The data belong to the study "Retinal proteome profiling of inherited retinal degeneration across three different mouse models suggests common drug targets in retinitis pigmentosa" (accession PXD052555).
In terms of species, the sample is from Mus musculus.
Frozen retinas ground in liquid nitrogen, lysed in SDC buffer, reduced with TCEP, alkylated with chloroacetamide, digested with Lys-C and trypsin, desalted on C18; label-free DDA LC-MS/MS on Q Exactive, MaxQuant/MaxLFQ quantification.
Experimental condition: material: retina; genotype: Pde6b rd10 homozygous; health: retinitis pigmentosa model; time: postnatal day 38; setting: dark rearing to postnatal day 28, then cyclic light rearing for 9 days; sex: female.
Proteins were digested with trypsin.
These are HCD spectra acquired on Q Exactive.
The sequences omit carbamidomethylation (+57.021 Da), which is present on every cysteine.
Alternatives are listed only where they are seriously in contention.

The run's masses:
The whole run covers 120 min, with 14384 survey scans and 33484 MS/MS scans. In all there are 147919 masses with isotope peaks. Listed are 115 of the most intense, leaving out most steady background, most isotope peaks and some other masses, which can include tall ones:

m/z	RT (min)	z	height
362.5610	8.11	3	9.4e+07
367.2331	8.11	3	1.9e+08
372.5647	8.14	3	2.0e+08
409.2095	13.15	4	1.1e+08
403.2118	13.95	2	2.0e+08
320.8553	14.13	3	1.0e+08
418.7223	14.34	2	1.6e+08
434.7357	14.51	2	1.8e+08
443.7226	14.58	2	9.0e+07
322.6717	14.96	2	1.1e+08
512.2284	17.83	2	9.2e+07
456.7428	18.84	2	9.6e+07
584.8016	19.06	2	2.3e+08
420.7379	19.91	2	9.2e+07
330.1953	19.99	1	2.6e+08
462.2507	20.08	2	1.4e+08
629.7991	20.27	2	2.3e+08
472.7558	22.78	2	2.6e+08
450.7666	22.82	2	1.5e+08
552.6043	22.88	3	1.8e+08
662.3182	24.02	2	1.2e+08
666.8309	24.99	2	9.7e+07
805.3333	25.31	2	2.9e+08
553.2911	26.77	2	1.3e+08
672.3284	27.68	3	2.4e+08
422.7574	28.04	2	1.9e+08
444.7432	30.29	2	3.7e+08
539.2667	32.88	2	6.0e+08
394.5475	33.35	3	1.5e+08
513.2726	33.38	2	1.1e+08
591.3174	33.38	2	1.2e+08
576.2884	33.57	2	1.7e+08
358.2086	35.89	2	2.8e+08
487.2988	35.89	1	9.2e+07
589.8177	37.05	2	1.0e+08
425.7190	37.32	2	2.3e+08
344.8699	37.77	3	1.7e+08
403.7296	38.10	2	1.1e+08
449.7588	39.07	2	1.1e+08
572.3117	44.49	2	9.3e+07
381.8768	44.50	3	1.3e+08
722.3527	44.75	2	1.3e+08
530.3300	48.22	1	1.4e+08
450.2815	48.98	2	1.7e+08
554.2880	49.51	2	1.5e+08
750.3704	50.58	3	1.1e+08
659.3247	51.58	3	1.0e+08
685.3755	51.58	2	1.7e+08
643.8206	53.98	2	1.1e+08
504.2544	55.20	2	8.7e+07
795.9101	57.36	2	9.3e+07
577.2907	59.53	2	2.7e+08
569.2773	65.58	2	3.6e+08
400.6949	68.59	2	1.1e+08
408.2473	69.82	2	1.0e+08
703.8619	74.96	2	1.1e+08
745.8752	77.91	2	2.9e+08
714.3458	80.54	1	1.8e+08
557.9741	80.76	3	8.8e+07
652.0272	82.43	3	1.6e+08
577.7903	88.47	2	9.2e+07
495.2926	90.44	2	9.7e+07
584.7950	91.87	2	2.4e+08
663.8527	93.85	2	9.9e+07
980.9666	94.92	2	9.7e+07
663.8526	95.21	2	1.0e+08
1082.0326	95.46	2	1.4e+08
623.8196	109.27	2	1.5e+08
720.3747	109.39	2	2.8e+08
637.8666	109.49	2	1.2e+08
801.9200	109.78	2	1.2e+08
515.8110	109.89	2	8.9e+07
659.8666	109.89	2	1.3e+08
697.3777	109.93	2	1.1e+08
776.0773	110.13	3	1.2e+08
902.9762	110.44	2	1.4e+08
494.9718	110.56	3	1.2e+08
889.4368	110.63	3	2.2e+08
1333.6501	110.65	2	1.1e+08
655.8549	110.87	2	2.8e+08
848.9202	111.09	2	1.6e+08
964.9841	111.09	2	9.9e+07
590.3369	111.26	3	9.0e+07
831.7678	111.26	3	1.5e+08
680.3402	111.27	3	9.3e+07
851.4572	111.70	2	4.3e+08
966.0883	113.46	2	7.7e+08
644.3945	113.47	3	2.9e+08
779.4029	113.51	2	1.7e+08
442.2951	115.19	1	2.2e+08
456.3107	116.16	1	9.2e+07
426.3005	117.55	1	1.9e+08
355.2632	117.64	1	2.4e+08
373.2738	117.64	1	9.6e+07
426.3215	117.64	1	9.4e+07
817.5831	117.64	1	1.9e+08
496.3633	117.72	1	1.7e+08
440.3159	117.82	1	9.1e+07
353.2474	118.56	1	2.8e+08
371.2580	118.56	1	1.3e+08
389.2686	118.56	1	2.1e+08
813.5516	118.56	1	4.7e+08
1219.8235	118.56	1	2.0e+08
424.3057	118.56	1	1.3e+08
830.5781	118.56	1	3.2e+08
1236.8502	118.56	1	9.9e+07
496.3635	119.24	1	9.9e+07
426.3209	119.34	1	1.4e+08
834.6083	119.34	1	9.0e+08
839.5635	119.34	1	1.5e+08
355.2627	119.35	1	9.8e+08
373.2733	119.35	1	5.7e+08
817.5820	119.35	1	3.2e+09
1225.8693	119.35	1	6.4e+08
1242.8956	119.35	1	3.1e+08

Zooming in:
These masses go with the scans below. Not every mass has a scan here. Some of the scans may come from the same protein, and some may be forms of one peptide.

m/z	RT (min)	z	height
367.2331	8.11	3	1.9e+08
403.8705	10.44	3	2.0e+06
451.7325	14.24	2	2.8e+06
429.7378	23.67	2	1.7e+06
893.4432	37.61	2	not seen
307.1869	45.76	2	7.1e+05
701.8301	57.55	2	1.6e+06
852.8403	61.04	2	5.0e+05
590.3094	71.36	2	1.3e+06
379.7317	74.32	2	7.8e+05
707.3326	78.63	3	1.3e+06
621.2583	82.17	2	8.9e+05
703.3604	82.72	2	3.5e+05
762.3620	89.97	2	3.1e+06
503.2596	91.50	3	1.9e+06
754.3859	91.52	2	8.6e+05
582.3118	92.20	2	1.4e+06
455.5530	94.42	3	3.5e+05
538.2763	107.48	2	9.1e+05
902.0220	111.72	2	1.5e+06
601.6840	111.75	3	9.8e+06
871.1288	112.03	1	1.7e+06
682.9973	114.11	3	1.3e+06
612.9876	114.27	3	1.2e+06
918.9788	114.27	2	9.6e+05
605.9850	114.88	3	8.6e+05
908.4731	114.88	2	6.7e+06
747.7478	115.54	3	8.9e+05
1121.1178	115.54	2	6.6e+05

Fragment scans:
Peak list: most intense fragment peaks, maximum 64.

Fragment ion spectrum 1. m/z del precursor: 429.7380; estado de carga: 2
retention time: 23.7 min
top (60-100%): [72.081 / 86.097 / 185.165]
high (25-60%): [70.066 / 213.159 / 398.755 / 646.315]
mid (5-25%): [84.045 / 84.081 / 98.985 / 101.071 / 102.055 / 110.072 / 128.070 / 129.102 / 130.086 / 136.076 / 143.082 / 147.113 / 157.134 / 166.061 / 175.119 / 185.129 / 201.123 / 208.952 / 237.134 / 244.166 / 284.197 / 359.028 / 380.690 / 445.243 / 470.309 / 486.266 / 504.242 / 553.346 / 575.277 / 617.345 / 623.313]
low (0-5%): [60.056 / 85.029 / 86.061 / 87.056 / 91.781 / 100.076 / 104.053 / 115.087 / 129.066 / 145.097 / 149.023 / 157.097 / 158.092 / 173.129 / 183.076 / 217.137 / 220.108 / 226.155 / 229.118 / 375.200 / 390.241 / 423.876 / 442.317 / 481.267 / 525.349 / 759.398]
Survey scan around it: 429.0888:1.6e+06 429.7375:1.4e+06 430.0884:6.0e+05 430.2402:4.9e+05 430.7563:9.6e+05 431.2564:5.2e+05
Best hit: VLAAEAER (0.99)
From: General transcription factor II-I (Gtf2i, Q9ESZ8)
Peak labels: y1 +R 175.12, y3 +AE 375.20, y4 +E 504.24, y5 +A 575.28, y6 +A 646.32, y7 +L 759.40, b2 +VL 213.16, b3 +A 284.20, y1-NH3 158.09, a2 185.17, int AA-CO 115.09, int AA 143.08, int LA-CO 157.13, int LA 185.13, imm(V) 72.08, imm(E-H2O) 84.05, imm(L/I) 86.10, imm(E) 102.06

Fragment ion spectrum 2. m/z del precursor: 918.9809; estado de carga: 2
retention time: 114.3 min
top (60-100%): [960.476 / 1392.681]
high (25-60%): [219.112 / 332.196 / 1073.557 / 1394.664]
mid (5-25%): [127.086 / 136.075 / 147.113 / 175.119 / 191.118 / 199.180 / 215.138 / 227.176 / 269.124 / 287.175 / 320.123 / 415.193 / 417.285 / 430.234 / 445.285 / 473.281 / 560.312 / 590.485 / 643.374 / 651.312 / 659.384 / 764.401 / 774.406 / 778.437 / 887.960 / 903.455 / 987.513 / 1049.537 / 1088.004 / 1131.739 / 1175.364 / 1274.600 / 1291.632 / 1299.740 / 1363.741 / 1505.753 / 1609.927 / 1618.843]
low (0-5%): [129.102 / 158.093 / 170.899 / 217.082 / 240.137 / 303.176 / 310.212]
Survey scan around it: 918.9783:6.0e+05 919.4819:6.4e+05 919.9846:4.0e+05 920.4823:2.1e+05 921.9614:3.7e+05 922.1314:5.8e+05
Best hit: FALITW[+31.9898]IGEDVSGLQR (0.90)
From: Coactosin-like protein (Cotl1, Q9CQI6)
Peak labels: y1 +R 175.12, y2 +Q 303.18, y4 +GL 473.28, y5 +S 560.31, y6 +V 659.38, y7 +D 774.41, y8 +E 903.46, y9 +G 960.48, y10 +I 1073.56, y11 +W[+31.9898] 1291.63, y12 +T 1392.68, y13 +I 1505.75, y14 +L 1618.84, b2 +FA 219.11, b3 +L 332.20, b4 +I 445.29, b6 +TW[+31.9898] 764.40, y1-NH3 158.09, y11-NH3 1274.60, a2 191.12, a4 417.29, int LI-CO 199.18, int IT 215.14, int LI 227.18, int TW[+31.9898] 320.12

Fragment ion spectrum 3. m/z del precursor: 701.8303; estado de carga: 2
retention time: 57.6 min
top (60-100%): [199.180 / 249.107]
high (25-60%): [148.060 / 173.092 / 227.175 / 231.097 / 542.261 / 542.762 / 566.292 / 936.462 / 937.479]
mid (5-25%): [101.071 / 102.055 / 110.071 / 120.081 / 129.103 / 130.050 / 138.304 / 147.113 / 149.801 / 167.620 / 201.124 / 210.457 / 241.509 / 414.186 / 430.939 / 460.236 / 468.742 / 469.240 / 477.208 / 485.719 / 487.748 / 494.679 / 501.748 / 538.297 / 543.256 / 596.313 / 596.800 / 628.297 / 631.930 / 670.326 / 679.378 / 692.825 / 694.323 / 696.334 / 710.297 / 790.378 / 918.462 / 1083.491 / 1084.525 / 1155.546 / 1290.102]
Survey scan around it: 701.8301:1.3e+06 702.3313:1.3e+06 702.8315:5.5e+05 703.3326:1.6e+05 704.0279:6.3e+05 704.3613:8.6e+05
Best hit: LLSDHIEQM[+15.9949]ATE (0.99)
From: Uncharacterized protein KIAA0513 (Kiaa0513, Q8R0A7)
Peak labels: y1 +E 148.06, y2 +T 249.11, b2 +LL 227.18, b5 +SDH 566.29, b6 +I 679.38, b8 +EQ 936.46, b8^2+ 468.74, b9^2+ +M[+15.9949] 542.26, b11^2+ +AT 628.30, y1-H2O 130.05, y2-H2O 231.10, b8-H2O 918.46, b8-NH3^2+ 460.24, a2 199.18, a5 538.30, parent-H2O^2+ 692.83, int AT 173.09, int LS 201.12, imm(Q) 101.07, imm(E) 102.06, imm(H) 110.07, b9^2+ isotope 542.76

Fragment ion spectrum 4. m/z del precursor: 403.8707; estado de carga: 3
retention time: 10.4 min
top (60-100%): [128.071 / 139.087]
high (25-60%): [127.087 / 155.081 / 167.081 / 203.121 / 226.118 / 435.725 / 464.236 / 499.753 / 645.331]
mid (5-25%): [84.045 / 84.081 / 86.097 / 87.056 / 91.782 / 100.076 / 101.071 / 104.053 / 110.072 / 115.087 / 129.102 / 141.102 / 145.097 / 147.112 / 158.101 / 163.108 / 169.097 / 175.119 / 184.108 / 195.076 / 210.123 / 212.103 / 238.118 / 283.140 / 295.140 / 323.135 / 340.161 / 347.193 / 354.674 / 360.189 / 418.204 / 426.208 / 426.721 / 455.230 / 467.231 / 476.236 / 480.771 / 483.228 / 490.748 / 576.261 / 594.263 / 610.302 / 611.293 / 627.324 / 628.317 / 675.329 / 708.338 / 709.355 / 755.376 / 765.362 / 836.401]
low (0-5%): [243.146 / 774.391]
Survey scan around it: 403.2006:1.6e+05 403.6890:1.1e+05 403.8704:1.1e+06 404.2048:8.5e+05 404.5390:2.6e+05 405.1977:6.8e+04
Best hit: GPQGPAGRDGLQG (0.65); else none of these (0.35)
From: Collagen alpha-1(V) chain (Col5a1, O88207), if the peptide is right
Peak labels: y6 645.33, y9^2+ +PAG 435.73, y10^2+ +G 464.24, b2 +GP 155.08, b3 +Q 283.14, b4 +G 340.16, b9 836.40, y6-H2O 627.32, y8-H2O 755.38, y9-H2O^2+ 426.72, y10-H2O^2+ 455.23, b4-NH3 323.14, a2 127.09, int GPA 226.12, imm(Q-NH3) 84.05, imm(L/I) 86.10, imm(Q) 101.07

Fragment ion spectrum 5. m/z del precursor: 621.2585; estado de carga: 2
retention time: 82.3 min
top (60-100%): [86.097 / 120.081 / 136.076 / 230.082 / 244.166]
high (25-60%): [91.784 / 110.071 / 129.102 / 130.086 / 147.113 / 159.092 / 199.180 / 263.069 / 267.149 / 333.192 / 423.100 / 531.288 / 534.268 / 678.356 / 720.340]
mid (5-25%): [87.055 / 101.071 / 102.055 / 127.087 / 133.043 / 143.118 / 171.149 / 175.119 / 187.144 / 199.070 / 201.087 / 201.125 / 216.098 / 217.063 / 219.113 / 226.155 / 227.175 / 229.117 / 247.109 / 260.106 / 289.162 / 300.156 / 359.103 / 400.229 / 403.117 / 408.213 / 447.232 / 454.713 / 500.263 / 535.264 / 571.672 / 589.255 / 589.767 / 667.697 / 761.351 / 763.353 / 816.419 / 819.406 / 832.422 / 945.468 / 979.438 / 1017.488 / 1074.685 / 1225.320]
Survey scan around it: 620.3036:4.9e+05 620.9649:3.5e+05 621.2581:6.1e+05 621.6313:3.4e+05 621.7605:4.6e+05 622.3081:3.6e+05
Best hit: M[+15.9949]DCVWSNWK (0.99)
From: Reticulon (Rtn1, A3QM89)
Peak labels: y1 +K 147.11, y2 +W 333.19, y3 +N 447.23, y4 +S 534.27, y5 +W 720.34, y6 +V 819.41, y7 +C 979.44, b2 +M[+15.9949]D 263.07, b3 +C 423.10, y1-H2O 129.10, y1-NH3 130.09, b2-CH4SO 199.07, b3-CH4SO 359.10, parent-CH4SO^2+ 589.26, imm(N) 87.06, imm(C(cam)) 133.04, imm(W) 159.09

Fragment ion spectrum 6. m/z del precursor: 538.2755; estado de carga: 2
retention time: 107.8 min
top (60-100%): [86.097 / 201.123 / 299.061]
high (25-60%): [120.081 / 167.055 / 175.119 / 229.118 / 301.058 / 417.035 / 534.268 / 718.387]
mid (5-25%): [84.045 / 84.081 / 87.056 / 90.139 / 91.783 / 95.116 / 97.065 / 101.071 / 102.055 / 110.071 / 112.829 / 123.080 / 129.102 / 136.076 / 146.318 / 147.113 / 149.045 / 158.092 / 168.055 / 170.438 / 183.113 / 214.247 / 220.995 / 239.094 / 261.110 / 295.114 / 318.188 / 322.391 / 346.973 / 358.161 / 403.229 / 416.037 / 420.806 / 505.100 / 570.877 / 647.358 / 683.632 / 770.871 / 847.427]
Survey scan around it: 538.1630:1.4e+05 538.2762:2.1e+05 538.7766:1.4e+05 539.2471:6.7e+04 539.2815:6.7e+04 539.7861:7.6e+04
Best hit: DLEALMLDR (0.99)
From: Phosphoglucomutase-1 (Pgm1, Q9D0F9)
Peak labels: y1 +R 175.12, y3 +LD 403.23, y4 +M 534.27, y5 +L 647.36, y6 +A 718.39, y7 +E 847.43, b2 +DL 229.12, b3 +E 358.16, y1-NH3 158.09, a2 201.12, imm(E-H2O) 84.05, imm(L/I) 86.10, imm(E) 102.06

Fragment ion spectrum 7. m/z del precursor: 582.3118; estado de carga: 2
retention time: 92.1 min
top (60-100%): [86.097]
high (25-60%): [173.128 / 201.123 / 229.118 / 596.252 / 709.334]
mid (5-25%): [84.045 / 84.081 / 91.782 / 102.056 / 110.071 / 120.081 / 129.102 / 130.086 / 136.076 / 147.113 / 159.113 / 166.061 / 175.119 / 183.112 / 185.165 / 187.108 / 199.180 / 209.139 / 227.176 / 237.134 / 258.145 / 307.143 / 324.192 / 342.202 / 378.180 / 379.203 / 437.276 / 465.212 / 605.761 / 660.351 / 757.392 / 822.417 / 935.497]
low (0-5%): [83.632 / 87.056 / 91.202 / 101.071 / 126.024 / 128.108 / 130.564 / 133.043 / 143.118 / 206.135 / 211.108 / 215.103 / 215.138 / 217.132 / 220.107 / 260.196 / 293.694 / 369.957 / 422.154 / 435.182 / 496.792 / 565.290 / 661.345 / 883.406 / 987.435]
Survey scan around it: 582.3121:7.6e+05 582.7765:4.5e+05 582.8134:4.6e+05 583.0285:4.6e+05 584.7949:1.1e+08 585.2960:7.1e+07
Best hit: EVLLLMSACK (0.99)
From: Isoform 2 of Synaptoporin (Synpr, Q8BGN8-2) (or a close relative)
Peak labels: y1 +K 147.11, y2 +C 307.14, y3 +A 378.18, y4 +S 465.21, y5 +M 596.25, y6 +L 709.33, y7 +L 822.42, y8 +L 935.50, b2 +EV 229.12, b3 +L 342.20, y1-H2O 129.10, y1-NH3 130.09, b2-H2O 211.11, b3-H2O 324.19, b4-H2O 437.28, a1 102.06, a2 201.12, int LL-CO 199.18, int LL 227.18, imm(E-H2O) 84.05, imm(K-NH3) 84.08, imm(L/I) 86.10, imm(C(cam)) 133.04

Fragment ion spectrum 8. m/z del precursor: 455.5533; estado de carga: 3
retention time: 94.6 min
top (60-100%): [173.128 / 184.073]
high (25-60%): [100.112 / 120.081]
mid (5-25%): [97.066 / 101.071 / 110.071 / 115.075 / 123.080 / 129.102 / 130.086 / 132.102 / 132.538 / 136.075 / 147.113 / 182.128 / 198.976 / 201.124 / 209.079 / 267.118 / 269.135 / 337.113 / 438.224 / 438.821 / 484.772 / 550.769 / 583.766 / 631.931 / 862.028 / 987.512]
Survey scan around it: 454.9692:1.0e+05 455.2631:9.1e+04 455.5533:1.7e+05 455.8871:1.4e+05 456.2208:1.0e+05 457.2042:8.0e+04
Best hit: unassigned

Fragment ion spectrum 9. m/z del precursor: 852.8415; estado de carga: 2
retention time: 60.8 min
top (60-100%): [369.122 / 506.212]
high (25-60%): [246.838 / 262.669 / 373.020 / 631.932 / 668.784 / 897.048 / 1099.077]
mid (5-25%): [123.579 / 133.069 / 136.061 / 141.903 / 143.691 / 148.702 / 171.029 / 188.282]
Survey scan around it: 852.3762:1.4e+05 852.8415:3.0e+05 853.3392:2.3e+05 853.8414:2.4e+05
Best hit: [-17.0265]-QPCPSDGDM[+15.9949]VIDEDK (0.60); else none of these (0.40)
From: PC4 and SFRS1-interacting protein (Psip1, Q99JF8), if the peptide is right
Peak labels: y4 506.21, y12^2+ 668.78, b3 +[-17.0265]-QPC 369.12

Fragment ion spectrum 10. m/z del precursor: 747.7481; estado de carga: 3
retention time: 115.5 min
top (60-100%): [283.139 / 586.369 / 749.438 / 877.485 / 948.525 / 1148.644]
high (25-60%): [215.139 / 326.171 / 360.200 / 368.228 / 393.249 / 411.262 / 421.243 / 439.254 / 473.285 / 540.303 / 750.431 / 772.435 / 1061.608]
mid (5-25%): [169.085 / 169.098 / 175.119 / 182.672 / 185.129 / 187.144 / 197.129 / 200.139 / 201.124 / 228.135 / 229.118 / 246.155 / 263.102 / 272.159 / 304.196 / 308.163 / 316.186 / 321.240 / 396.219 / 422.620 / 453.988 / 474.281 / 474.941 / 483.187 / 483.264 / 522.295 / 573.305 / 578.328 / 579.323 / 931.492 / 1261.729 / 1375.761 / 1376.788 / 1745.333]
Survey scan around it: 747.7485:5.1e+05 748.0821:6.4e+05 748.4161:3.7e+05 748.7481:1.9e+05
Best hit: [-17.0265]-QITITGTPANISLAQYLINAR (0.99)
From: Poly(rC)-binding protein 3 (Pcbp3, P57722)
Peak labels: y1 +R 175.12, y2 +A 246.16, y3 +N 360.20, y4 +I 473.29, y5 +L 586.37, y6 +Y 749.44, y7 +Q 877.49, y8 +A 948.53, y9 +L 1061.61, y10 +S 1148.64, y11 +I 1261.73, y12 +N 1375.76, y14^2+ +PA 772.44, b3 +[-17.0265]-QIT 326.17, b4 +I 439.25, b5 +T 540.30, y8-NH3 931.49, b3-H2O 308.16, b4-H2O 421.24, b5-H2O 522.30, b6-H2O 579.32, a2 197.13, a4 411.26, int PA 169.10, int LA 185.13, int IT-CO 187.14, int NI-CO 200.14, int IS 201.12, int IT 215.14, int NI 228.14, int ITG 272.16, int PAN 283.14, int TIT 316.19

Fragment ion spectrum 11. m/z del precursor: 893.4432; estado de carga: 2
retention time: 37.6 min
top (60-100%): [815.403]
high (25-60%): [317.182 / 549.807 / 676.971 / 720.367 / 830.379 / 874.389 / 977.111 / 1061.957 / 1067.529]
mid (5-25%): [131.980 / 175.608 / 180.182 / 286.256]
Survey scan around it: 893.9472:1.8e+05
Best hit: VGPP[+15.9949]GPAGAP[+15.9949]GPAGPAGEP[+15.9949]GK (0.30); else none of these (0.70)
From: Collagen alpha-2(V) chain (Col5a2, Q3U962), if the peptide is right
Peak labels: y3 +P[+15.9949]GK 317.18, y19^2+ 815.40, b9 720.37

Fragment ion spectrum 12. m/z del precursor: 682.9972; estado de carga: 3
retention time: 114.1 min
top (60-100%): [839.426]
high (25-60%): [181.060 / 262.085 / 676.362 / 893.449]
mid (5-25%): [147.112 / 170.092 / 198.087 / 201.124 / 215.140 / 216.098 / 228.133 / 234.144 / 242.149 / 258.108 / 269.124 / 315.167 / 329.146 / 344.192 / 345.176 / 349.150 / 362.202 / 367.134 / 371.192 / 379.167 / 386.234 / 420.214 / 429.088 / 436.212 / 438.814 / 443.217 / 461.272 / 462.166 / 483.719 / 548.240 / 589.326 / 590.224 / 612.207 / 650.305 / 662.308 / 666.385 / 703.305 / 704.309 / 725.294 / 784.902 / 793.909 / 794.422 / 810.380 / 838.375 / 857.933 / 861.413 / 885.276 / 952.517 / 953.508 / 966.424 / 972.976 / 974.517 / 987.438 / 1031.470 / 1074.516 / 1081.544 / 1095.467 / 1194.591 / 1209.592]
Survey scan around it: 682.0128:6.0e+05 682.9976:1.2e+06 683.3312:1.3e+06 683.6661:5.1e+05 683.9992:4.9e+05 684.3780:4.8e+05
Best hit: NM[+15.9949]AEQIIQEIYSQVQSK with a sodium ion in place of a proton (+21.982 Da); the site is not settled (0.90)
From: Transketolase (Tkt, P40142)
Peak labels: y1 +K 147.11, y2 +S 234.14, y3 +Q 362.20, y4 +V 461.27, y5 +Q 589.33, y6 +S 676.36, y7 +Y 839.43, y7^2+ 420.21, y8 +I 952.52, y9 +E 1081.54, y10 +Q 1209.59, y14^2+ 857.93, y15^2+ +A 893.45, b2 +NM[+15.9949] 262.09, b5 +AE[+21.9819]Q 612.21, b6 +I 725.29, b7 +I 838.38, b8 +Q 966.42, b9 +E 1095.47, y3-H2O 344.19, y3-NH3 345.18, b2-CH4SO 198.09, b3-CH4SO 269.12, b9-CH4SO 1031.47, a7 810.38, int SQ 216.10, int QV 228.13, int QI 242.15, int QE 258.11, int SQV 315.17, int IQE 371.19

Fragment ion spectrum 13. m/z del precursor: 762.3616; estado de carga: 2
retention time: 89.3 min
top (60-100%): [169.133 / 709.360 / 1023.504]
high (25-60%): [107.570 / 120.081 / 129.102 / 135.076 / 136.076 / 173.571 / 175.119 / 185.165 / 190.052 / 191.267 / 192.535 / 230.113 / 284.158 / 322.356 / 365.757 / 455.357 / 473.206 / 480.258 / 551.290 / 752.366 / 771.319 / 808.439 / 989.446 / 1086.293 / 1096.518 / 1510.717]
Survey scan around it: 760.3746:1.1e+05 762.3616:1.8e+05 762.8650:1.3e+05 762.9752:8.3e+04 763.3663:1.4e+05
Best hit: [+42.0106]-M[+15.9949]DPVSQVASAGTFR (0.99)
From: Isoform 2 of Synaptoporin (Synpr, Q8BGN8-2)
Peak labels: y1 +R 175.12, y4 +GTF 480.26, y5 +A 551.29, y7 +AS 709.36, y8 +V 808.44, y10 +SQ 1023.50, b1 +[+42.0106]-M[+15.9949] 190.05, int ASA 230.11, int PVS 284.16, imm(F) 120.08

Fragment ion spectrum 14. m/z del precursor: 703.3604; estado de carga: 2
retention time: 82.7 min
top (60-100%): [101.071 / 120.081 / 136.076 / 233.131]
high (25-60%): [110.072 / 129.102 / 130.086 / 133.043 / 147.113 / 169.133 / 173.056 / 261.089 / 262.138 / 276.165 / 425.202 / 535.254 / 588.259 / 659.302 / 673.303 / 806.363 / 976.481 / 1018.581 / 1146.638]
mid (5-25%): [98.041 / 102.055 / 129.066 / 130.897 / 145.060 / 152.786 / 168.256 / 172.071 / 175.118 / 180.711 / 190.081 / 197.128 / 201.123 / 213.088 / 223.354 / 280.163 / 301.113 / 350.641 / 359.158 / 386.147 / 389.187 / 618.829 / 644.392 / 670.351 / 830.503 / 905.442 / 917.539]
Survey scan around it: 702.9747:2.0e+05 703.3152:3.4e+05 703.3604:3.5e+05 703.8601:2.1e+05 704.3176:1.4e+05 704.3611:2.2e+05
Best hit: unidentified

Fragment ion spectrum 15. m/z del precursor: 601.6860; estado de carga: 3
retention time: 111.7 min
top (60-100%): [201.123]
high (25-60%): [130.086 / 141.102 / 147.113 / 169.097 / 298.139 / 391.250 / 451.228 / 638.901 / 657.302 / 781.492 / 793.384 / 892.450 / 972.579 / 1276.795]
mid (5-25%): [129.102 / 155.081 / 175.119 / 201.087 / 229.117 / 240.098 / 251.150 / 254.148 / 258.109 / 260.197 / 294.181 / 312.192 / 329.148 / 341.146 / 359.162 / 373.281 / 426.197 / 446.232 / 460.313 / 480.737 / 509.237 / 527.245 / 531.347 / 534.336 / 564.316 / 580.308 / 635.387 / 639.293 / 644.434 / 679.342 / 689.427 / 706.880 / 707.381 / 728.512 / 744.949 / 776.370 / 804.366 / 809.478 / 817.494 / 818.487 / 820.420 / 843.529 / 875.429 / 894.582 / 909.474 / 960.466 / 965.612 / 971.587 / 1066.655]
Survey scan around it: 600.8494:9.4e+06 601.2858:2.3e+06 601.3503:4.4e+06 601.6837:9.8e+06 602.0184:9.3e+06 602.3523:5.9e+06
Best hit: PAEQTPLTALHLASLIK (0.99)
From: Aldehyde dehydrogenase 1A1 (Aldh1a1, P24549)
Peak labels: y1 +K 147.11, y2 +I 260.20, y3 +L 373.28, y4 +S 460.31, y5 +A 531.35, y6 +L 644.43, y7 +H 781.49, y7^2+ 391.25, y8 +L 894.58, y9 +A 965.61, y10 +T 1066.66, y12 +PL 1276.80, y12^2+ 638.90, y13^2+ +T 689.43, b2 +PA 169.10, b3 +E 298.14, b4 +Q 426.20, b5 +T 527.25, b9 909.47, b11^2+ +LH 580.31, y1-H2O 129.10, y1-NH3 130.09, y14-NH3^2+ 744.95, b5-H2O 509.24, b8-H2O 820.42, b14-H2O^2+ 706.88, a2 141.10, int AE 201.09, int SL 201.12, int EQ-H2O 240.10, int LH 251.15, int EQ 258.11, int TPL-H2O 294.18, int TPL 312.19, b14-H2O^2+ isotope 707.38

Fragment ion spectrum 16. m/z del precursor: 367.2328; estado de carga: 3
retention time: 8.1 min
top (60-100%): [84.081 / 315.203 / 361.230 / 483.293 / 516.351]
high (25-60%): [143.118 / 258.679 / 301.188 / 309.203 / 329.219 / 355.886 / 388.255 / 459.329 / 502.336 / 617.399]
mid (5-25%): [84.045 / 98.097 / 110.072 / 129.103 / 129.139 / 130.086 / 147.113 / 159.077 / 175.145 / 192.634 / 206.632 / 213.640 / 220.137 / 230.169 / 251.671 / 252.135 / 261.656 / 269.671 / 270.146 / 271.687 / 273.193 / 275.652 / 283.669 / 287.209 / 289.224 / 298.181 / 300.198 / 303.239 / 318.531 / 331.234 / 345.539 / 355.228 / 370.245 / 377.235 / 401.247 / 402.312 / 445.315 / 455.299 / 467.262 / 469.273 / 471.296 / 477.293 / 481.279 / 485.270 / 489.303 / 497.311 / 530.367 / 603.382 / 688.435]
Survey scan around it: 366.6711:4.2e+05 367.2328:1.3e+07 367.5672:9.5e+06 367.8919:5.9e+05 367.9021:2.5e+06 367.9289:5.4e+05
Best hit: no reliable match

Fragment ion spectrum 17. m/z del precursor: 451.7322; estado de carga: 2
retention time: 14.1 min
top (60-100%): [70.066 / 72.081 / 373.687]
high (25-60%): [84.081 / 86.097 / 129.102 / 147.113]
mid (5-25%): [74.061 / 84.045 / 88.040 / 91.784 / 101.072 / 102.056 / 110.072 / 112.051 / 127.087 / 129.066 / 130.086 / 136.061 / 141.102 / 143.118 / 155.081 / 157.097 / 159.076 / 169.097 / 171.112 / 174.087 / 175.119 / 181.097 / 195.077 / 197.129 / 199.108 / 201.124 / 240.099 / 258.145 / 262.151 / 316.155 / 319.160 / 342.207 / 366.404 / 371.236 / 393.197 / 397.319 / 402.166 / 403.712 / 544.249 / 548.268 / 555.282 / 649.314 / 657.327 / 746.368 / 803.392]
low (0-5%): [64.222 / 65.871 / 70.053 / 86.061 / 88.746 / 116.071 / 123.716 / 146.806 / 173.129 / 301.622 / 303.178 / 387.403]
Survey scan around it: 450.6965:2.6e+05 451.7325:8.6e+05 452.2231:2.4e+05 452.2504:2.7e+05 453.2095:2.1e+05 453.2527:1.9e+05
Best hit: VGPTGATGDK (0.99)
From: Collagen alpha-2(V) chain (Col5a2, Q3U962)
Peak labels: y1 +K 147.11, y3 +GD 319.16, y6 +GAT 548.27, y7 +T 649.31, y8 +P 746.37, y8^2+ 373.69, y9 +G 803.39, b2 +VG 157.10, y1-NH3 130.09, y7-H2O^2+ 316.16, y9-H2O^2+ 393.20, a2 129.10, int GA-CO 101.07, int GP-CO 127.09, int GA 129.07, int GP 155.08, int TG 159.08, int PT-CO 171.11, int PT-H2O 181.10, int PT 199.11, imm(P) 70.07, imm(V) 72.08, imm(T) 74.06, imm(K-NH3) 84.08, imm(D) 88.04

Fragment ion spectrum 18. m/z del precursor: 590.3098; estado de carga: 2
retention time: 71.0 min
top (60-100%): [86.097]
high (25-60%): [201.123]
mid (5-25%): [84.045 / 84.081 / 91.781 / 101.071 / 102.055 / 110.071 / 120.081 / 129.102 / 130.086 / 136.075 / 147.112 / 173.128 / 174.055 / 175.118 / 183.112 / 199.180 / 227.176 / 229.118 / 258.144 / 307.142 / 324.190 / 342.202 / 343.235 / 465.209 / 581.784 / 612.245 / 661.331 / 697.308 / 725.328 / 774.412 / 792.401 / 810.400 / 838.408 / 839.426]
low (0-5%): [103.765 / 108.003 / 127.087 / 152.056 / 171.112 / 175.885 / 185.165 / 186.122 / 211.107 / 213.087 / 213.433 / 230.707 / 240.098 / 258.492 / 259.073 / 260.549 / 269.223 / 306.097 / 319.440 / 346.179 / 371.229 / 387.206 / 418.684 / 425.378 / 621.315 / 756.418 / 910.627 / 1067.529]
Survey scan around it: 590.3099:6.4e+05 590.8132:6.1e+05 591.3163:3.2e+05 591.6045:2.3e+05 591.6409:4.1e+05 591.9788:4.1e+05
Relative to scan 7, the neutral mass is about 16.00 Da heavier. Shared peaks include scan 7's b2, b3, y1, y2 and y4. Moved by the same mass: scan 7's y5 to 612.25, y6 to 725.33, y7 to 838.41.
Best hit: EVLLLM[+15.9949]SACK (0.99)
From: Isoform 2 of Synaptoporin (Synpr, Q8BGN8-2) (or a close relative)
Peak labels: y1 +K 147.11, y2 +C 307.14, y4 +SA 465.21, y5 +M[+15.9949] 612.25, y6 +L 725.33, y7 +L 838.41, b2 +EV 229.12, b3 +L 342.20, y1-H2O 129.10, y1-NH3 130.09, y6-CH4SO 661.33, y7-CH4SO 774.41, b2-H2O 211.11, b3-H2O 324.19, a1 102.06, a2 201.12, int LL-CO 199.18, int LL 227.18, imm(E-H2O) 84.05, imm(K-NH3) 84.08, imm(L/I) 86.10

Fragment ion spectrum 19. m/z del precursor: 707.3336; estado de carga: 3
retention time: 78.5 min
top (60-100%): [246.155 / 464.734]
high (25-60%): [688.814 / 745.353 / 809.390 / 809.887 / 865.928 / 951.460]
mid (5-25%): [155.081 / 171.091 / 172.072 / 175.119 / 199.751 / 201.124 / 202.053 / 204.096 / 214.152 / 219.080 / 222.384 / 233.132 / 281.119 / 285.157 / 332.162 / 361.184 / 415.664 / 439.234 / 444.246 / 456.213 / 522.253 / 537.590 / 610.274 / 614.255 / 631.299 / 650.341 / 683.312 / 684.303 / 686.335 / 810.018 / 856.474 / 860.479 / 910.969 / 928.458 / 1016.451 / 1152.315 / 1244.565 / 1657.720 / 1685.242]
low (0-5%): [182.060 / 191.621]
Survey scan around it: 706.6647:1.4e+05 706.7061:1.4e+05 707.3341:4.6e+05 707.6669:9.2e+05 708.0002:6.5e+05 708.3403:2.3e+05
Best hit: AM[+15.9949]GNLQIDFADPQRADDAR (0.99)
From: Guanine nucleotide-binding protein G(i) subunit alpha-2 (Gnai2, P08752)
Peak labels: y1 +R 175.12, y2 +A 246.16, y3 +D 361.18, y8 928.46, y8^2+ 464.73, y9^2+ +D 522.25, y11^2+ +FA 631.30, y12^2+ +D 688.81, y13^2+ +I 745.35, y14^2+ +Q 809.39, y15^2+ +L 865.93, y17^2+ +GN 951.46, b2 +AM[+15.9949] 219.08, y11-NH3 1244.57, y18-NH3^2+ 1016.45, b2-CH4SO 155.08, b6-NH3 614.26, int GN 172.07, int GNL 285.16, int PQRADD 683.31, y14^2+ isotope 809.89

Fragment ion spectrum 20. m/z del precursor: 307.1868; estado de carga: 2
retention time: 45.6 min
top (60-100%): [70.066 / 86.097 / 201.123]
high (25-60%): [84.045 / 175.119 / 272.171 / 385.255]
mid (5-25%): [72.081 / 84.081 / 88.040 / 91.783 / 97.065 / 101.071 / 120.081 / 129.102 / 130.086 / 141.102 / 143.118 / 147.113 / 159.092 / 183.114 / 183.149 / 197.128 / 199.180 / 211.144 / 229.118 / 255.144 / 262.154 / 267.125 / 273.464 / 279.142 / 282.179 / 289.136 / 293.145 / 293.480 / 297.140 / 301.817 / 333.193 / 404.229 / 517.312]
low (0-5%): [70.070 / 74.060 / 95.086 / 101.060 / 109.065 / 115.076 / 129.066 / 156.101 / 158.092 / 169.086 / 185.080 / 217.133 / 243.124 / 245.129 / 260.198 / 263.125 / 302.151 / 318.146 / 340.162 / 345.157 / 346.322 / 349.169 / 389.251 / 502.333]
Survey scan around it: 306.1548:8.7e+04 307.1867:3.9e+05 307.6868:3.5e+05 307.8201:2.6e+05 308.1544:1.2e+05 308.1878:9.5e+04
Best hit: unassigned

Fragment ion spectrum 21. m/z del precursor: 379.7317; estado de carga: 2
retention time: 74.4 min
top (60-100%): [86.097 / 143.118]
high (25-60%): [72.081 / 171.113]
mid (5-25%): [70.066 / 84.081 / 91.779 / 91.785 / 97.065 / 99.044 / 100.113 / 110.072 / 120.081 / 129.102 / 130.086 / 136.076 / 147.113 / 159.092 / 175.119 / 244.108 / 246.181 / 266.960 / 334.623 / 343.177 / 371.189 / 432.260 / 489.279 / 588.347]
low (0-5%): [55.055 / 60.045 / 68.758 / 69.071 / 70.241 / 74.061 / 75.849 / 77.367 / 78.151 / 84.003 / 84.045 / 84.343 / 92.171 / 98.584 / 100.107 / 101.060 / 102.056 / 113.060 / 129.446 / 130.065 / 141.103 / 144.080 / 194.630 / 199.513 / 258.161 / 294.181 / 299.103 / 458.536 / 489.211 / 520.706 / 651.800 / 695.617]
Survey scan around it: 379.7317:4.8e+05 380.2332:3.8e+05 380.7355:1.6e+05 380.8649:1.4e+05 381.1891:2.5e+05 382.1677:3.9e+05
Best hit: GLVGWVK (0.98)
From: Acylphosphatase-2 (Acyp2, P56375)
Peak labels: y1 +K 147.11, y2 +V 246.18, y3 +W 432.26, y4 +G 489.28, y5 +V 588.35, b2 +GL 171.11, y1-H2O 129.10, y1-NH3 130.09, a2 143.12, int GW 244.11, int VGW 343.18, imm(V) 72.08, imm(K-NH3) 84.08, imm(L/I) 86.10, imm(W) 159.09

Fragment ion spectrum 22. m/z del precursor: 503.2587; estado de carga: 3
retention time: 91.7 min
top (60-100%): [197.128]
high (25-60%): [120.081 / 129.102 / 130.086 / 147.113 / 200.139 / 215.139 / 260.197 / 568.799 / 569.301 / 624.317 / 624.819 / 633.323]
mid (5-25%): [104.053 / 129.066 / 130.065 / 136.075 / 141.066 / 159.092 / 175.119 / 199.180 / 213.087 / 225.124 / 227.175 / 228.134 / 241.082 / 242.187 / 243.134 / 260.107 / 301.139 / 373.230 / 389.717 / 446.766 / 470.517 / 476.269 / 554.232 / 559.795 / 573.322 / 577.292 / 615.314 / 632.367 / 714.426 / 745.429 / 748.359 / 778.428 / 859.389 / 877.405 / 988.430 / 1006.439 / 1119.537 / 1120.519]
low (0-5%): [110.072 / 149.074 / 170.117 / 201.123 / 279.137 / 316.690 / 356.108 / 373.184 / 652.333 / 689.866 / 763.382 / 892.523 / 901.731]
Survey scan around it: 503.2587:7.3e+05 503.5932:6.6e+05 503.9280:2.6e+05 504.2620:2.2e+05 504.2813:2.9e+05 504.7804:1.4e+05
Best hit: ELEEDFIRSELK (0.99)
From: Coactosin-like protein (Cotl1, Q9CQI6)
Peak labels: y1 +K 147.11, y2 +L 260.20, y4 +SE 476.27, y5 +R 632.37, y5^2+ 316.69, y6^2+ +I 373.23, y7 +F 892.52, y7^2+ 446.77, y9^2+ +ED 568.80, y10^2+ +E 633.32, y11^2+ +L 689.87, b2 +EL 243.13, b9 1119.54, y1-H2O 129.10, y1-NH3 130.09, y2-H2O 242.19, y9-H2O^2+ 559.80, y10-H2O^2+ 624.32, b2-H2O 225.12, a2 215.14, int RSE 373.18, imm(F) 120.08, y9^2+ isotope 569.30, y10-H2O^2+ isotope 624.82

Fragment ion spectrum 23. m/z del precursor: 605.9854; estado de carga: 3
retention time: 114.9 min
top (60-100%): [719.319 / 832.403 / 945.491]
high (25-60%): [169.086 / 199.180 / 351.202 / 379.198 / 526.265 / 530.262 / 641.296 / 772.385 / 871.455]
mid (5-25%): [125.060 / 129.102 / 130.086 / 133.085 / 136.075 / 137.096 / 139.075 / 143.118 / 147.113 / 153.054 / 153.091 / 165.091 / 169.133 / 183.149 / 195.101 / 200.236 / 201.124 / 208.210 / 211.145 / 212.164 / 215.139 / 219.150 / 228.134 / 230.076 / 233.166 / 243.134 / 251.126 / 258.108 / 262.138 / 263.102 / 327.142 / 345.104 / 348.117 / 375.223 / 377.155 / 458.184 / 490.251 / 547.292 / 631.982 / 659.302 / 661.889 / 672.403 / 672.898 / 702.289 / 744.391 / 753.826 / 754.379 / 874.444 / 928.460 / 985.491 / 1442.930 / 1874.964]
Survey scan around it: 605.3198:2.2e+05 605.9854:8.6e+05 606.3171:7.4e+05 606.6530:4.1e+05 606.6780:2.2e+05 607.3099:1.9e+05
Best hit: EPGLFDLVIINDDLDK (0.99)
From: Guanylate kinase (Guk1, Q64520)
Peak labels: y1 +K 147.11, y2 +D 262.14, y3 +L 375.22, y4 +D 490.25, y6 +ND 719.32, y7 +I 832.40, y8 +I 945.49, b6 659.30, b7 +L 772.39, b8 +V 871.46, y1-H2O 129.10, y1-NH3 130.09, y6-NH3 702.29, y8-NH3 928.46, b4-H2O 379.20, b5-H2O 526.27, b6-H2O 641.30, b7-H2O 754.38, a7 744.39, int IN 228.13, int ND 230.08, int FD 263.10, int NDD 345.10, int INDD 458.18, int PGLFD 530.26

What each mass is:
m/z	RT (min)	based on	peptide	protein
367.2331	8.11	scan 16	unassigned	-
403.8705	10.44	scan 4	GPQGPAGRDGLQG (uncertain)	Col5a1, if the peptide is right
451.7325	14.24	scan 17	VGPTGATGDK	Col5a2
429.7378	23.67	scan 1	VLAAEAER	Gtf2i
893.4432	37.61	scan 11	VGPP[+15.9949]GPAGAP[+15.9949]GPAGPAGEP[+15.9949]GK (only a guess)	Col5a2, if the peptide is right
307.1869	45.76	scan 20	unassigned	-
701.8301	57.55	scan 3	LLSDHIEQM[+15.9949]ATE	Kiaa0513
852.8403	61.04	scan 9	[-17.0265]-QPCPSDGDM[+15.9949]VIDEDK (uncertain)	Psip1, if the peptide is right
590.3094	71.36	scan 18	EVLLLM[+15.9949]SACK	Synpr (or a close relative)
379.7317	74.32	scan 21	GLVGWVK	Acyp2
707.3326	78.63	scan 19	AM[+15.9949]GNLQIDFADPQRADDAR	Gnai2
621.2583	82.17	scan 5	M[+15.9949]DCVWSNWK	Rtn1
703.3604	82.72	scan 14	unassigned	-
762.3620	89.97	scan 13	[+42.0106]-M[+15.9949]DPVSQVASAGTFR	Synpr
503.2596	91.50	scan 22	ELEEDFIRSELK	Cotl1
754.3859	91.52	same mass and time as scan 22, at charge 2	ELEEDFIRSELK	Cotl1
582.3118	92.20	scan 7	EVLLLMSACK	Synpr (or a close relative)
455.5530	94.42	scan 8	unassigned	-
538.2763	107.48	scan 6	DLEALMLDR	Pgm1
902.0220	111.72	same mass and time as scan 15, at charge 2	PAEQTPLTALHLASLIK	Aldh1a1
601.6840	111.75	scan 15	PAEQTPLTALHLASLIK	Aldh1a1
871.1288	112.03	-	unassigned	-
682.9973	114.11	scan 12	NM[+15.9949]AEQIIQEIYSQVQSK + a sodium ion in place of a proton (+21.982 Da) (site open)	Tkt
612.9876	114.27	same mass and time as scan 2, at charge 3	FALITW[+31.9898]IGEDVSGLQR	Cotl1
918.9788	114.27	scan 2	FALITW[+31.9898]IGEDVSGLQR	Cotl1
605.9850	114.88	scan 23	EPGLFDLVIINDDLDK	Guk1
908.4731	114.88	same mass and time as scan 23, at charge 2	EPGLFDLVIINDDLDK	Guk1
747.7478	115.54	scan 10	[-17.0265]-QITITGTPANISLAQYLINAR	Pcbp3
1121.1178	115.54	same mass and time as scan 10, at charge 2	[-17.0265]-QITITGTPANISLAQYLINAR	Pcbp3

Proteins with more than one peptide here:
- Scans 2 and 22: 2 peptides of Coactosin-like protein (Cotl1, Q9CQI6). These scans cover residues 76-91 and 119-130 of its 142 residues.
- Scans 7, 13 and 18: 2 peptides of Isoform 2 of Synaptoporin (Synpr, Q8BGN8-2). These scans cover residues 1-14 and 170-179 of its 285 residues. 1 of the peptides could also come from a close relative.